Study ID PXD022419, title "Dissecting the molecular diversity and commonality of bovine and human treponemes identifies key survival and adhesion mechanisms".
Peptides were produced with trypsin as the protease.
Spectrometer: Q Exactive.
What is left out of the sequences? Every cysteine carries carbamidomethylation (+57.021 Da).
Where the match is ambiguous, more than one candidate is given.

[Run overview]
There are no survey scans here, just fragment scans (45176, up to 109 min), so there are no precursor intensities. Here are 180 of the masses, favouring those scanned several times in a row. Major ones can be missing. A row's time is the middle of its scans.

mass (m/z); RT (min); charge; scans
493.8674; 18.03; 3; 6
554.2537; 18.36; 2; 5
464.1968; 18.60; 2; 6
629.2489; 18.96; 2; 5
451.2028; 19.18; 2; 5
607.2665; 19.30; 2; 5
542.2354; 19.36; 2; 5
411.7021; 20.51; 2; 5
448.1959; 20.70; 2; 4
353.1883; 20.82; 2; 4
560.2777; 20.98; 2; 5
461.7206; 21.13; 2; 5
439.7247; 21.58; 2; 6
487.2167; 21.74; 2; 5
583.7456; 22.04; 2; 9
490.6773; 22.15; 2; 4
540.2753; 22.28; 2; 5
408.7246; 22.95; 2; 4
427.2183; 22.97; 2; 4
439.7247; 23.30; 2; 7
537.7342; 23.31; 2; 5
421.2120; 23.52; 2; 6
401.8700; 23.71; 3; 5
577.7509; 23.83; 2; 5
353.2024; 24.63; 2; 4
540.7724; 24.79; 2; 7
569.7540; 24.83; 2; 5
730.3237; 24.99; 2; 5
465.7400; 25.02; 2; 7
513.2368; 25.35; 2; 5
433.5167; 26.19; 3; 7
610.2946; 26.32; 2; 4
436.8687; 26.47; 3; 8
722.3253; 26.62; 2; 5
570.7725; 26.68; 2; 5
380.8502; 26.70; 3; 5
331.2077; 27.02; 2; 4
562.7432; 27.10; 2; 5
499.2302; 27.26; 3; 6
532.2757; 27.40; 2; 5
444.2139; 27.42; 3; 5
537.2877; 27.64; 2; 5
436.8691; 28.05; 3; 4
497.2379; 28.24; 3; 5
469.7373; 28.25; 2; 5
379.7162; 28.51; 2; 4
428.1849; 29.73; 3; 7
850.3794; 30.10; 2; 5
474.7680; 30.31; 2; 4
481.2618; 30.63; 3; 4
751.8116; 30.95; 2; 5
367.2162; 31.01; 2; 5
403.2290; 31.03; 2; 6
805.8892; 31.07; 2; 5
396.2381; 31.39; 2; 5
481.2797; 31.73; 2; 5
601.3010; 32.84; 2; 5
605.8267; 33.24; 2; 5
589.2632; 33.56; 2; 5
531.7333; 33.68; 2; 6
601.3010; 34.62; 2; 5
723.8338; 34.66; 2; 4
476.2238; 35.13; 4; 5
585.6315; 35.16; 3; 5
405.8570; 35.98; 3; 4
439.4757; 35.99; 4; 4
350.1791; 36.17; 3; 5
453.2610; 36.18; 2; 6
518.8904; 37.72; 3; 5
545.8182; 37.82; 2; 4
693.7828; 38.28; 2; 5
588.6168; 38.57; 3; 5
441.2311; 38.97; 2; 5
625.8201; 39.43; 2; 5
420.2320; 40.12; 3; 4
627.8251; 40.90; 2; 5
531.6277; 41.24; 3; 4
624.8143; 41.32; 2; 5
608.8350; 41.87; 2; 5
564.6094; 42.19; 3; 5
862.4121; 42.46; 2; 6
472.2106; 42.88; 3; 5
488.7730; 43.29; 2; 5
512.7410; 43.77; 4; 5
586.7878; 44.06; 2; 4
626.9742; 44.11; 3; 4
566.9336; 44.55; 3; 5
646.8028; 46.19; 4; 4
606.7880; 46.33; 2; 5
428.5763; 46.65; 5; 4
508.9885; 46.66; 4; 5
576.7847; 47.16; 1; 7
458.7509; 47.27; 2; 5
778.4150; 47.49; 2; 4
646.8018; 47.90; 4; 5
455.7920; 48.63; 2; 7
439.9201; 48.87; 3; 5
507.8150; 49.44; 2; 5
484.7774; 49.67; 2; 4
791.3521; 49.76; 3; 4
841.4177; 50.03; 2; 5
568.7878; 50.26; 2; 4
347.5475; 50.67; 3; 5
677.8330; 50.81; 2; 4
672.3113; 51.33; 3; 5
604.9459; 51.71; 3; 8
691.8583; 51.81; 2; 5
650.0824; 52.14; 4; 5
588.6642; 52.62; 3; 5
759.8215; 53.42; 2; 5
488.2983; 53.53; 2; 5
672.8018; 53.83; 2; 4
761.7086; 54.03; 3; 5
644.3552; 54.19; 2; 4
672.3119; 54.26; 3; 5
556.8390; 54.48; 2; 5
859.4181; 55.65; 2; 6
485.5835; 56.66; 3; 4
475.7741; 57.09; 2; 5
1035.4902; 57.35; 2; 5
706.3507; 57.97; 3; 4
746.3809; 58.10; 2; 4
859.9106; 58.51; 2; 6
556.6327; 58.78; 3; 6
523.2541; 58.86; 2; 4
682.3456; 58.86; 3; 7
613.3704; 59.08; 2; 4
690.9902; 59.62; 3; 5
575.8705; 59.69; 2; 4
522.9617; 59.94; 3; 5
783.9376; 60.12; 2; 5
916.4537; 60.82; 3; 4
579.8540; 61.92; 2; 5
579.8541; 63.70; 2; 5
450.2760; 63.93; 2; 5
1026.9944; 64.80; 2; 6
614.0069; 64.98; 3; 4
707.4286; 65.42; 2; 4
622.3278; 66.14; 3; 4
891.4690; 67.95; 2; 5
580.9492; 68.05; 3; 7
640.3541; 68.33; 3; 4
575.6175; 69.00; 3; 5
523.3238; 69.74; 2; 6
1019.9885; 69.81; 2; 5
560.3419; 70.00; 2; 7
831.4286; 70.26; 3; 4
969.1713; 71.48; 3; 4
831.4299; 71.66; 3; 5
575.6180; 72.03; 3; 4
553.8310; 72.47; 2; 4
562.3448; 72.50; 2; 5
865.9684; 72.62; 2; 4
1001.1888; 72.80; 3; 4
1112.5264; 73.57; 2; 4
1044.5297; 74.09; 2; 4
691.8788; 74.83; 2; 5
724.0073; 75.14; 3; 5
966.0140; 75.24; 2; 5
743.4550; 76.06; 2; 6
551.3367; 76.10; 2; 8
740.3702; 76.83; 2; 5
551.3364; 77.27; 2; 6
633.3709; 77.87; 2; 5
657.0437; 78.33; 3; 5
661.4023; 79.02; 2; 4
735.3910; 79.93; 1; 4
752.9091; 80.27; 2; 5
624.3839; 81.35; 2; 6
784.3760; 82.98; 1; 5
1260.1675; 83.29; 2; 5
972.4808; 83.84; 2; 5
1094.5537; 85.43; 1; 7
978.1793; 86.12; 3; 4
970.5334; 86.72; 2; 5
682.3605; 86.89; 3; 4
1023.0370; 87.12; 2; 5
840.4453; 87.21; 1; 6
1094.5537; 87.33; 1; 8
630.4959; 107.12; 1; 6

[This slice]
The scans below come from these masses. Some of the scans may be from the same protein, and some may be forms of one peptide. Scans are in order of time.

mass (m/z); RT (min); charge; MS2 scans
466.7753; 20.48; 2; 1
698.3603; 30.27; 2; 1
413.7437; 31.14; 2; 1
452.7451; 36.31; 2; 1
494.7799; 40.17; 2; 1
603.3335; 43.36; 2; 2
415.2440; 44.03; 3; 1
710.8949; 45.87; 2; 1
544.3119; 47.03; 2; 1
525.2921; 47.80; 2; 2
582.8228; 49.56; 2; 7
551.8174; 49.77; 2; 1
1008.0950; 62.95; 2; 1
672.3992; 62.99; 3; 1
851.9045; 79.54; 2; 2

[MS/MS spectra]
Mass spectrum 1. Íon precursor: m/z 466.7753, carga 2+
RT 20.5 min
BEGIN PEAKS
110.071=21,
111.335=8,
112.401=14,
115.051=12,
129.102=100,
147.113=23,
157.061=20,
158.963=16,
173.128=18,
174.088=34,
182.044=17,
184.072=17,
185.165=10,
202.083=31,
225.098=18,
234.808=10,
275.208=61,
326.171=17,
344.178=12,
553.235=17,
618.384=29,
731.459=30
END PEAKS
Interpreted peaks: y1 at 147.113; y2 at 275.208; y5 at 618.384; b2 at 202.083; y1-H2O at 129.102; b2-H2O at 184.072; a2 at 174.088
Proposed sequence: NSLETIKK [99%]

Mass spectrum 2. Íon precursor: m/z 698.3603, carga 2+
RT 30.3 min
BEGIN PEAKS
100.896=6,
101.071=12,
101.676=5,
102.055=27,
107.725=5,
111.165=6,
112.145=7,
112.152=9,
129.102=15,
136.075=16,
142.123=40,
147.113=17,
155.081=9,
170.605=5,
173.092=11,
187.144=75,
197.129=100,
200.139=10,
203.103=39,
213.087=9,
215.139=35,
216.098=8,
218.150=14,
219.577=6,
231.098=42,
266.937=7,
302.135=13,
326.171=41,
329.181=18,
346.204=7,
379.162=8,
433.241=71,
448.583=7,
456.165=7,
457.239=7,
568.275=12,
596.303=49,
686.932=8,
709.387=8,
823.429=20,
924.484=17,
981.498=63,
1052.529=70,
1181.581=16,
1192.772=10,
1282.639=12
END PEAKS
Interpreted peaks: y1 at 147.113; y2 at 218.150; y3 at 346.204; y4 at 433.241; y5 at 596.303; y6 at 709.387; y7 at 823.429; y8 at 924.484; y9 at 981.498; y10 at 1052.529; y11 at 1181.581; b2 at 215.139; y1-H2O at 129.102; y2-H2O at 200.139; y3-NH3 at 329.181; b2-H2O at 197.129; b3-H2O at 326.171; a2 at 187.144; internal TE-CO at 203.103; internal TE-H2O at 213.087; internal TN at 216.098; internal TE at 231.098; internal TEA at 302.135; internal YSQ at 379.162; imm. Q at 101.071; imm. E at 102.055; imm. Y at 136.075
Proposed sequence: ITEAGTNLYSQAK [99%]

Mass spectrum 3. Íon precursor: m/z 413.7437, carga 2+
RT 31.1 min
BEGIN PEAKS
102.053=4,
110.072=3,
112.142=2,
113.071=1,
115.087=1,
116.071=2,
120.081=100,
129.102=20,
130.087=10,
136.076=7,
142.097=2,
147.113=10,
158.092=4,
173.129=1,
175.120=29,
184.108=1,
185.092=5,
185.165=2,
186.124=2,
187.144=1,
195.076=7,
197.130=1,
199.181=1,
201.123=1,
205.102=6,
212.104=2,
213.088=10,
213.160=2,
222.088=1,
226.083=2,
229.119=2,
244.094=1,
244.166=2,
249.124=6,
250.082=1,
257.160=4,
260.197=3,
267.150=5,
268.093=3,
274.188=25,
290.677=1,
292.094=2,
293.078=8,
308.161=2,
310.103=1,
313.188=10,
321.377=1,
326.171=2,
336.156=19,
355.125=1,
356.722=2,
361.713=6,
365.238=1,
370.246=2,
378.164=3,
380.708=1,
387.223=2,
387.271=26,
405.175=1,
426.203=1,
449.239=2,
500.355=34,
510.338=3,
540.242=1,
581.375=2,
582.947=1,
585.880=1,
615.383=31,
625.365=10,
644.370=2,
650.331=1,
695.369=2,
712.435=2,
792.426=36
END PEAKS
Interpreted peaks: y1 at 175.120; y2 at 274.188; y3 at 387.271; y4 at 500.355; y5 at 615.383; y6 at 712.435; y6^2 at 356.722; b2 at 212.104; y1-NH3 at 158.092; y2-NH3 at 257.160; y3-NH3 at 370.246; b2-NH3 at 195.076; b3-NH3 at 310.103; a2 at 184.108; internal PDI at 326.171
Proposed sequence: NPDILVR [99%]

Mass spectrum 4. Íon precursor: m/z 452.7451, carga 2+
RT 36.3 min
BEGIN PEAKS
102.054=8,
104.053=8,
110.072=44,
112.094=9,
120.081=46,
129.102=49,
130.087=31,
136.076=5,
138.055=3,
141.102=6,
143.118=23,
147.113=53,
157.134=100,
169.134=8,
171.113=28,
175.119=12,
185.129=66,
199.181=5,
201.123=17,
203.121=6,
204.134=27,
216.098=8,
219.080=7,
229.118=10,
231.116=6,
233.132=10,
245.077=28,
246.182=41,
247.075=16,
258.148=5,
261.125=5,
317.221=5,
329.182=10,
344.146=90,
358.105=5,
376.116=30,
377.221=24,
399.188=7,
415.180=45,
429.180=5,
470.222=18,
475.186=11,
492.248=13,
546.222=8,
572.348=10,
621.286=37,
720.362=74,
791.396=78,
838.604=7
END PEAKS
Interpreted peaks: y1 at 147.113; y2 at 246.182; y3 at 377.221; y4 at 492.248; y5 at 621.286; y6 at 720.362; y7 at 791.396; b2 at 185.129; y1-H2O at 129.102; y1-NH3 at 130.087; a2 at 157.134; internal AV-CO at 143.118; internal AV at 171.113; internal VE-CO at 201.123; internal MV-CO at 203.121; internal DM-CO at 219.080; internal VE at 229.118; internal MV at 231.116; internal ED at 245.077; internal DM at 247.075; internal VED at 344.146; internal EDM-H2O at 358.105; internal EDM at 376.116; internal AVED at 415.180; internal VEDM at 475.186; imm. E at 102.054; imm. M at 104.053
Proposed sequence: IAVEDMVK [99%]

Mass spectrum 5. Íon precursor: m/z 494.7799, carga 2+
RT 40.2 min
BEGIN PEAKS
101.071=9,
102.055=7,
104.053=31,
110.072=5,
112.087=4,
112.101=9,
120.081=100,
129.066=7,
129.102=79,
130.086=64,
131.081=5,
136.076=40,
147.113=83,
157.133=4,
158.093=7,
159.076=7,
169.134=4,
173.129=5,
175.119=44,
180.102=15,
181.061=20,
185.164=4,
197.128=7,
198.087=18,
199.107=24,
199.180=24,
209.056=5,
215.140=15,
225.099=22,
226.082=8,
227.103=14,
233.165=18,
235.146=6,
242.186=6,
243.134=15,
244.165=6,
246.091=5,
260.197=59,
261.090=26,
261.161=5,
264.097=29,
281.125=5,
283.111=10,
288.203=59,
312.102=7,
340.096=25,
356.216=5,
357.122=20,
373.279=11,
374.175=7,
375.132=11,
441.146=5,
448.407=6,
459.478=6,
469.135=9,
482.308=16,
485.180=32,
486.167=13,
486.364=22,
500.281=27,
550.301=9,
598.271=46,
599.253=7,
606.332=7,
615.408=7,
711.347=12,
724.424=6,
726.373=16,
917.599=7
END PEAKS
Interpreted peaks: y1 at 147.113; y2 at 260.197; y3 at 373.279; y4 at 486.364; y5 at 615.408; y1-H2O at 129.102; y1-NH3 at 130.086; y2-H2O at 242.186; b2-H2O at 225.099; b2-NH3 at 226.082; b3-NH3 at 357.122; b4-H2O at 485.180; b4-NH3 at 486.167; b5-H2O at 598.271; b5-NH3 at 599.253; b6-H2O at 711.347; a1 at 101.071; internal ELI at 356.216; internal MEL at 374.175; internal NME at 375.132; imm. E at 102.055; imm. M at 104.053
Proposed sequence: QNMELILK [95%]

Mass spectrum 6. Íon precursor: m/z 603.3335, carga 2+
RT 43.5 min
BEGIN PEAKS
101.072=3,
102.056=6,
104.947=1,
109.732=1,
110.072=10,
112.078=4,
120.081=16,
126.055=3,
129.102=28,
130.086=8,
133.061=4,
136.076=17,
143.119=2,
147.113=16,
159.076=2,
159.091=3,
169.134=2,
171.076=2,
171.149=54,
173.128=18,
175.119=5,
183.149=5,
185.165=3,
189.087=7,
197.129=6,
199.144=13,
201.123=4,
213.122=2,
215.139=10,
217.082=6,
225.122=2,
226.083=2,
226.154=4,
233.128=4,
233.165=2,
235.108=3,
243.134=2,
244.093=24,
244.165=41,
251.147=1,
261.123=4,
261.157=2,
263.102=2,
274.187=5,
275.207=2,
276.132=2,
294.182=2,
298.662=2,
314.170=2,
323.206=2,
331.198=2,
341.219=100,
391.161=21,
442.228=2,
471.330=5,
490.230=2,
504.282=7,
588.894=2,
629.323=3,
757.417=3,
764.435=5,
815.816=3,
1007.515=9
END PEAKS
Interpreted peaks: y1 at 147.113; y2 at 244.165; y3 at 341.219; y4 at 504.282; y6 at 764.435; y8 at 1007.515; b2 at 199.144; b3 at 314.170; b4 at 442.228; y1-H2O at 129.102; y1-NH3 at 130.086; y2-H2O at 226.154; y3-H2O at 323.206; a2 at 171.149; internal YP-CO at 233.128; internal DQ at 244.093; internal YP at 261.123; internal QF at 276.132; internal DQF at 391.161; internal VDQF at 490.230; imm. Q at 101.072; imm. F at 120.081; imm. Y at 136.076
Proposed sequence: VVDQFIYPPK [99%]

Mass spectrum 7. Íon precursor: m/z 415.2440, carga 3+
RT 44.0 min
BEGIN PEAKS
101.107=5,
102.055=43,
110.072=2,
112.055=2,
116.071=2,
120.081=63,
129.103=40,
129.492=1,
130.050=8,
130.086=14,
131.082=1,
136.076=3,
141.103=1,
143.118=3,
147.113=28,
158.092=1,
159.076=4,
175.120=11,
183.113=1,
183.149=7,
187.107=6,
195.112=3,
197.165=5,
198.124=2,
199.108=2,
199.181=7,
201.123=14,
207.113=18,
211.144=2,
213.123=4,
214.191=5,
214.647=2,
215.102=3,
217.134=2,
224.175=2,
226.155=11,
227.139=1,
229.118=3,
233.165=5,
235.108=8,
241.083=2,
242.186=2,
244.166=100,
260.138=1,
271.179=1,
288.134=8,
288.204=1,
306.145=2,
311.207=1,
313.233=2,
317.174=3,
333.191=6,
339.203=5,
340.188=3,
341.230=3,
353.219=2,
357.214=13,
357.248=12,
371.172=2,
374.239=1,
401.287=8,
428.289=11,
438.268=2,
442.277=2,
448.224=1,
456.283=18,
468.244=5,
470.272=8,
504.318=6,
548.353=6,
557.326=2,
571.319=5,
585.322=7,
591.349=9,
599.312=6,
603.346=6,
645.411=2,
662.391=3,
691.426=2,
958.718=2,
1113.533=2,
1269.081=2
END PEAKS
Interpreted peaks: y1 at 175.120; y2 at 288.204; y3 at 401.287; y4 at 548.353; y5 at 645.411; b3 at 341.230; b4 at 470.272; b5 at 599.312; y1-NH3 at 158.092; y2-NH3 at 271.179; a3 at 313.233; a4 at 442.277; a5 at 571.319; imm. E at 102.055; imm. F at 120.081
Proposed sequence: RLAEEPFIIR [99%]

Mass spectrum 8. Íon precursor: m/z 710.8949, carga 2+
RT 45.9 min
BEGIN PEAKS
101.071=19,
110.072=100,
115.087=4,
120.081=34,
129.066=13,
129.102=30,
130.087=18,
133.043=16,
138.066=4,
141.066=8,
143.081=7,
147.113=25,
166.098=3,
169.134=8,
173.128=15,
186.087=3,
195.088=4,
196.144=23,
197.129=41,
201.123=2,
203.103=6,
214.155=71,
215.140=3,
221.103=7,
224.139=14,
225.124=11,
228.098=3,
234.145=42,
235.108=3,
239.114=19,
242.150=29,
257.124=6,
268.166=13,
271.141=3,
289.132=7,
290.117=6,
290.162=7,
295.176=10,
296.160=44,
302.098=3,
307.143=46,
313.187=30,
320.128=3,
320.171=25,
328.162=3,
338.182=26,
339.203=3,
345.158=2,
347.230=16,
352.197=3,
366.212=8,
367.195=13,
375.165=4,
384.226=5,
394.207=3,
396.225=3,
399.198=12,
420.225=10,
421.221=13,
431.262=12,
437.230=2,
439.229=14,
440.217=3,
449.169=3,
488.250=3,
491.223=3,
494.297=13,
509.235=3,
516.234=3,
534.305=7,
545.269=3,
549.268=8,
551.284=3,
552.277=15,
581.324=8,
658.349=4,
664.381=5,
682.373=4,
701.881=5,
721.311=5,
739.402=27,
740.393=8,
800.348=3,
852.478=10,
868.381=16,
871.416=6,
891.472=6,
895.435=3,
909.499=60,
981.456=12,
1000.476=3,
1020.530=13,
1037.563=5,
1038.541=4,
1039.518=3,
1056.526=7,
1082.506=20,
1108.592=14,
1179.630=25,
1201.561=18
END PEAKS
Interpreted peaks: y1 at 147.113; y2 at 234.145; y3 at 347.230; y4 at 494.297; y5 at 581.324; y6 at 682.373; y8 at 852.478; y9 at 909.499; y10 at 1037.563; y11 at 1108.592; y12 at 1179.630; b2 at 242.150; b3 at 313.187; b4 at 384.226; b8 at 739.402; y1-H2O at 129.102; y1-NH3 at 130.087; y10-NH3 at 1020.530; b2-H2O at 224.139; b2-NH3 at 225.124; b3-H2O at 295.176; b3-NH3 at 296.160; b4-H2O at 366.212; b4-NH3 at 367.195; b6-H2O at 551.284; b6-NH3 at 552.277; b7-H2O at 664.381; a1 at 101.071; a2 at 214.155; parent-H2O^2 at 701.881; internal AA-CO at 115.087; internal AA at 143.081; internal QG at 186.087; internal SF at 235.108; internal AQG at 257.124; internal AAQ at 271.141; internal AAQG at 328.162; imm. F at 120.081
Proposed sequence: QLAAQGLGTSFISK [99%]
Probably mixed in: SLHTLFGDELCK (2+, m/z 710.35): b2 at 201.123; y2 at 307.143; b3 at 338.182; y3 at 420.225; b4 at 439.229; y4 at 549.268; y7 at 868.381; b9 at 1000.476

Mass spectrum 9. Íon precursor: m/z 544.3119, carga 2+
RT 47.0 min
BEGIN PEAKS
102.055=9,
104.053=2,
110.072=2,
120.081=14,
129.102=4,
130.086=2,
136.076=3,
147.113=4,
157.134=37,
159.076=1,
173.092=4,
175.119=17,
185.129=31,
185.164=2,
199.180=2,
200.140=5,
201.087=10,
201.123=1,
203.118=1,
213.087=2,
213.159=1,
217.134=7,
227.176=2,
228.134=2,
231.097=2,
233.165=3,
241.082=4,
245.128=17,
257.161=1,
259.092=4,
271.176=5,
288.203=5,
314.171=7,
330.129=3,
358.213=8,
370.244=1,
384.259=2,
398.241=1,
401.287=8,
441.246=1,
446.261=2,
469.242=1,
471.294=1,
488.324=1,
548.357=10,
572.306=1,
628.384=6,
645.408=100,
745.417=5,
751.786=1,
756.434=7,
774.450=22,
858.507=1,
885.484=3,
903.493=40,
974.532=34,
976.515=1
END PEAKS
Against scan 7, this peptide measures about 156.10 Da lighter. Shared peaks include that scan's y1, y2, y3, y4 and y5. Moved by the same mass: scan 7's b3 to 185.129 (b2 here), b4 to 314.171 (b3 here).
Interpreted peaks: y1 at 175.119; y2 at 288.203; y3 at 401.287; y4 at 548.357; y5 at 645.408; y6 at 774.450; y7 at 903.493; y8 at 974.532; b2 at 185.129; b3 at 314.171; y2-NH3 at 271.176; y3-NH3 at 384.259; y5-NH3 at 628.384; y6-H2O at 756.434; y7-H2O at 885.484; a2 at 157.134; internal AE-CO at 173.092; internal II-CO at 199.180; internal AE at 201.087; internal PF-CO at 217.134; internal II at 227.176; internal EE-CO at 231.097; internal EE-H2O at 241.082; internal PF at 245.128; internal EE at 259.092; internal AEE at 330.129; internal PFI at 358.213; internal PFII at 471.294; imm. E at 102.055; imm. F at 120.081
Proposed sequence: LAEEPFIIR [99%]

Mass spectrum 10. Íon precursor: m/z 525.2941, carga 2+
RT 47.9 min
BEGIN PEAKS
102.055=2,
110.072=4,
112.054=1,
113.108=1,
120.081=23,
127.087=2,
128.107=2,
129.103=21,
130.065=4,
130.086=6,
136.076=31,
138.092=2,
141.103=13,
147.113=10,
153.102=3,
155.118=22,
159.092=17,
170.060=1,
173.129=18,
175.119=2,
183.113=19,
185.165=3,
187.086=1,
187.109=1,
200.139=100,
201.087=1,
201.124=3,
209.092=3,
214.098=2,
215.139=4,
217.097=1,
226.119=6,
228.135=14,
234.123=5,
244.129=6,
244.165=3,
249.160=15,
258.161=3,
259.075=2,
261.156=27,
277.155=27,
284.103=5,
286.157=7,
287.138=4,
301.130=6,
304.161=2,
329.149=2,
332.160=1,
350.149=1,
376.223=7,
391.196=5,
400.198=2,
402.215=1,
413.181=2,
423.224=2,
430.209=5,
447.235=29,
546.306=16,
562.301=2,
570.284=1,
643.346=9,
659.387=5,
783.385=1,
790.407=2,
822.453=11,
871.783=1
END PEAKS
Interpreted peaks: y1 at 147.113; y2 at 261.156; y3 at 447.235; y4 at 546.306; y5 at 659.387; y6 at 822.453; b2 at 228.135; b3 at 391.196; y1-H2O at 129.103; y1-NH3 at 130.086; y2-NH3 at 244.129; y3-NH3 at 430.209; a2 at 200.139; internal IY-CO at 249.160; internal VW-CO at 258.161; internal IY at 277.155; internal VW at 286.157; internal WN at 301.130; internal YLV at 376.223; internal VWN at 400.198; internal YLVW at 562.301; imm. Y at 136.076; imm. W at 159.092
Proposed sequence: NIYLVWNK [99%]

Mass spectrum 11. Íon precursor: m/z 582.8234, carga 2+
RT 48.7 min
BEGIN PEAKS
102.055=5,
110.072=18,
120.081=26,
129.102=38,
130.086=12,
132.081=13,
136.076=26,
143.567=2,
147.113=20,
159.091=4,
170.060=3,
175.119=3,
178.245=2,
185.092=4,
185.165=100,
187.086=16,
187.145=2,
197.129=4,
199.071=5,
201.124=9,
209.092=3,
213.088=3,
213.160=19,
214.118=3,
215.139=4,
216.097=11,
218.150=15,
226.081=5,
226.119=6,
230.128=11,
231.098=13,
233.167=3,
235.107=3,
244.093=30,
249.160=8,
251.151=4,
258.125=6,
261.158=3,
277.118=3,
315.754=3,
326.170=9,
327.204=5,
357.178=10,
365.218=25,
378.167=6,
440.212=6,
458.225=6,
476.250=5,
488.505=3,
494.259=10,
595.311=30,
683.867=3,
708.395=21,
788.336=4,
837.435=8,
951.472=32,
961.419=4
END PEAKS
Interpreted peaks: none made
Proposed sequence: unknown

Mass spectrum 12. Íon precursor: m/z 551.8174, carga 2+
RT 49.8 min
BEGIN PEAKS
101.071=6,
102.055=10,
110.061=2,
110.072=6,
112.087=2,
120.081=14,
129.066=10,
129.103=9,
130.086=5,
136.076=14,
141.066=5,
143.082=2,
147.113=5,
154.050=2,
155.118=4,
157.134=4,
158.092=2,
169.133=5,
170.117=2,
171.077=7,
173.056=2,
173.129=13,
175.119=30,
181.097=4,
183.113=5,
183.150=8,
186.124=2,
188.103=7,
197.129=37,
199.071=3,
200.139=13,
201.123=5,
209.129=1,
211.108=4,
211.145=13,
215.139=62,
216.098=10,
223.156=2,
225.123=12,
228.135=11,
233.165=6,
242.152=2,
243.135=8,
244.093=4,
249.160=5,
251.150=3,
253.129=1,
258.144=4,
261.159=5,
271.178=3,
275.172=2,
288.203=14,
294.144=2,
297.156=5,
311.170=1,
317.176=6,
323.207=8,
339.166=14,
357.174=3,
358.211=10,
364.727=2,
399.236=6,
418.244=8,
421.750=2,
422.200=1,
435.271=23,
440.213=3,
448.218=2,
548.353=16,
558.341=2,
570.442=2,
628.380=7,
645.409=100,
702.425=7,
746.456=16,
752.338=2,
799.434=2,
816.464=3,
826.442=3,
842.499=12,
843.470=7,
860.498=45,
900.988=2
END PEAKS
Interpreted peaks: y1 at 175.119; y2 at 288.203; y3 at 435.271; y4 at 548.353; y5 at 645.409; y5^2 at 323.207; y6 at 746.456; y7 at 860.498; b2 at 243.135; b3 at 357.174; y1-NH3 at 158.092; y2-NH3 at 271.178; y3-NH3 at 418.244; y5-NH3 at 628.380; y6-H2O^2 at 364.727; y7-NH3 at 843.470; y7-H2O^2 at 421.750; b2-H2O at 225.123; b3-H2O at 339.166; b4-H2O at 440.213; a1 at 102.055; a2 at 215.139; internal PL-CO at 183.150; internal NT-CO at 188.103; internal LN-CO at 200.139; internal PL at 211.145; internal NT at 216.098; internal LN at 228.135; internal LF-CO at 233.165; internal LF at 261.159; internal PLF at 358.211; imm. R-NH3 at 112.087; imm. F at 120.081
Proposed sequence: ELNTPLFIR [99%]

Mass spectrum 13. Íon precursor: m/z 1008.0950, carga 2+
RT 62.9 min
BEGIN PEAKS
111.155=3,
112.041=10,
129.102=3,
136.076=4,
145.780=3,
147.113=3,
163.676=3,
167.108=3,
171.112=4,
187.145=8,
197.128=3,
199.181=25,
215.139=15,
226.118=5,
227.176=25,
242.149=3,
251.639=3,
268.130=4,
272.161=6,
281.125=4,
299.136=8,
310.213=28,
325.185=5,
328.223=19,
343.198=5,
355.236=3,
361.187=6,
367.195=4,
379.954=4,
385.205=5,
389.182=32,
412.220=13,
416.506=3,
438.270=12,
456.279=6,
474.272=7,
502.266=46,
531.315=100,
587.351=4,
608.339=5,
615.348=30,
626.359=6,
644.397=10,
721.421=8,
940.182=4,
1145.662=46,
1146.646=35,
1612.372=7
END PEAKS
Interpreted peaks: y1 at 147.113; y5 at 531.315; y6 at 644.397; y11 at 1145.662; b2 at 227.176; b3 at 328.223; y1-H2O at 129.102; b3-H2O at 310.213; a2 at 199.181; internal IG at 171.112; internal IT-CO at 187.145; internal IT-H2O at 197.128; internal IT at 215.139; internal PAG at 226.118; internal IGA at 242.149; internal TIG at 272.161; internal TIGA at 343.198; internal PAGY at 389.182; internal PAGYI at 502.266; internal PAGYII at 615.348; imm. Y at 136.076
Proposed sequence: IITIGASTIPAGYIIPSTVK [90%]

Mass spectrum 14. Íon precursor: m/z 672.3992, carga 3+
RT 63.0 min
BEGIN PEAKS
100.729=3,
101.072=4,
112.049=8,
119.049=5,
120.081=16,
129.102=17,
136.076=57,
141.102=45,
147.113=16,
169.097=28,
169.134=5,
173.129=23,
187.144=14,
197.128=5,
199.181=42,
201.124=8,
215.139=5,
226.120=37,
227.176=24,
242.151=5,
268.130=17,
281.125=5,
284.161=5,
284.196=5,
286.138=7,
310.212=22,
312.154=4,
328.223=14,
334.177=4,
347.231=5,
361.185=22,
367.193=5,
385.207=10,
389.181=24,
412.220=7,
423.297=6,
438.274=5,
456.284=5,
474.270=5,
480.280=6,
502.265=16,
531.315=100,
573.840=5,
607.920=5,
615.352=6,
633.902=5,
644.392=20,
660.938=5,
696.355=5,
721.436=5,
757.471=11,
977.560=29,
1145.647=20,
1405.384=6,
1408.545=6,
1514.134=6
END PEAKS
Same neutral mass as scan 13, in a different charge state and at about the same time. Shared peaks include that scan's b2, b3, y1, y5, y6 and y11.
Interpreted peaks: y1 at 147.113; y3 at 347.231; y5 at 531.315; y6 at 644.392; y7 at 757.471; y9 at 977.560; y11 at 1145.647; b2 at 227.176; b3 at 328.223; y1-H2O at 129.102; y9-H2O^2 at 480.280; b3-H2O at 310.212; b4-H2O at 423.297; a2 at 199.181; internal PA-CO at 141.102; internal PA at 169.097; internal TV-CO at 173.129; internal IT-CO at 187.144; internal IT-H2O at 197.128; internal TV at 201.124; internal IT at 215.139; internal PAG at 226.120; internal IGA at 242.151; internal PST-H2O at 268.130; internal PST at 286.138; internal GYI at 334.177; internal PSTV at 385.207; internal PAGY at 389.181; internal PAGYI at 502.265; internal PAGYII at 615.352; imm. Y at 136.076
Proposed sequence: IITIGASTIPAGYIIPSTVK [90%]

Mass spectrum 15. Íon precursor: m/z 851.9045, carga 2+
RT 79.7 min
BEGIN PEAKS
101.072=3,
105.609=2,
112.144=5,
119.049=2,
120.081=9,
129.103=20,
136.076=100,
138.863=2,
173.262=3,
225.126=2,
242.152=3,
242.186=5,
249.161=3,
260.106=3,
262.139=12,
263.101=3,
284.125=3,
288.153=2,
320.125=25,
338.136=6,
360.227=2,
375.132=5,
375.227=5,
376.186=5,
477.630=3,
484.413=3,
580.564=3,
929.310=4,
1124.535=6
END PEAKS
Interpreted peaks: y2 at 262.139; y3 at 375.227; y9 at 1124.535; b3 at 338.136; b3-H2O at 320.125; internal LQ at 242.152; internal LK at 242.186; internal CV at 260.106; internal DF at 263.101; internal DCV at 375.132; internal DFL at 376.186; imm. Q at 101.072; imm. F at 120.081; imm. Y at 136.076
Proposed sequence: SSYLQDFLDCVLKD [75%]; alternatively something else [25%]

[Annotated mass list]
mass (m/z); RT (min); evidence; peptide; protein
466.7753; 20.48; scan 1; NSLETIKK; LysR family transcriptional regulator (S6A434)
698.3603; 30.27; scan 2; ITEAGTNLYSQAK; LysR family transcriptional regulator (S6A434)
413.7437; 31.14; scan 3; NPDILVR; LysR family transcriptional regulator (S6A434)
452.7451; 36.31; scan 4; IAVEDMVK; LysR family transcriptional regulator (S6A434)
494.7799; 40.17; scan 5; QNMELILK; LysR family transcriptional regulator (S6A434)
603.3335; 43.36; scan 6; VVDQFIYPPK; LysR family transcriptional regulator (S6A434)
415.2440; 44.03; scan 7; RLAEEPFIIR; LysR family transcriptional regulator (S6A434)
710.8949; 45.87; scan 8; QLAAQGLGTSFISK; LysR family transcriptional regulator (S6A434)
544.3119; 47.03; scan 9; LAEEPFIIR; LysR family transcriptional regulator (S6A434)
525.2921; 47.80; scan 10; NIYLVWNK; LysR family transcriptional regulator (S6A434)
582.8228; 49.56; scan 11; not assigned; -
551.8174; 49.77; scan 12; ELNTPLFIR; LysR family transcriptional regulator (S6A434)
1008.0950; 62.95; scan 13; IITIGASTIPAGYIIPSTVK; LysR family transcriptional regulator (S6A434)
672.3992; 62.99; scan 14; IITIGASTIPAGYIIPSTVK; LysR family transcriptional regulator (S6A434)
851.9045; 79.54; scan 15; SSYLQDFLDCVLKD (uncertain); LysR family transcriptional regulator (S6A434), if the peptide is right

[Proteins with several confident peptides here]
- Scans 1, 2, 3, 4, 5, 6, 7, 8, 9, 10, 12, 13 and 14: 12 peptides of LysR family transcriptional regulator (TPE_1556, S6A434, Treponema pedis). These scans cover residues 42-50, 57-69, 78-87, 89-108, 114-120, 125-132, 184-193, 201-208, 231-252 and 270-277 of its 295 residues. Scan 15 may belong here too.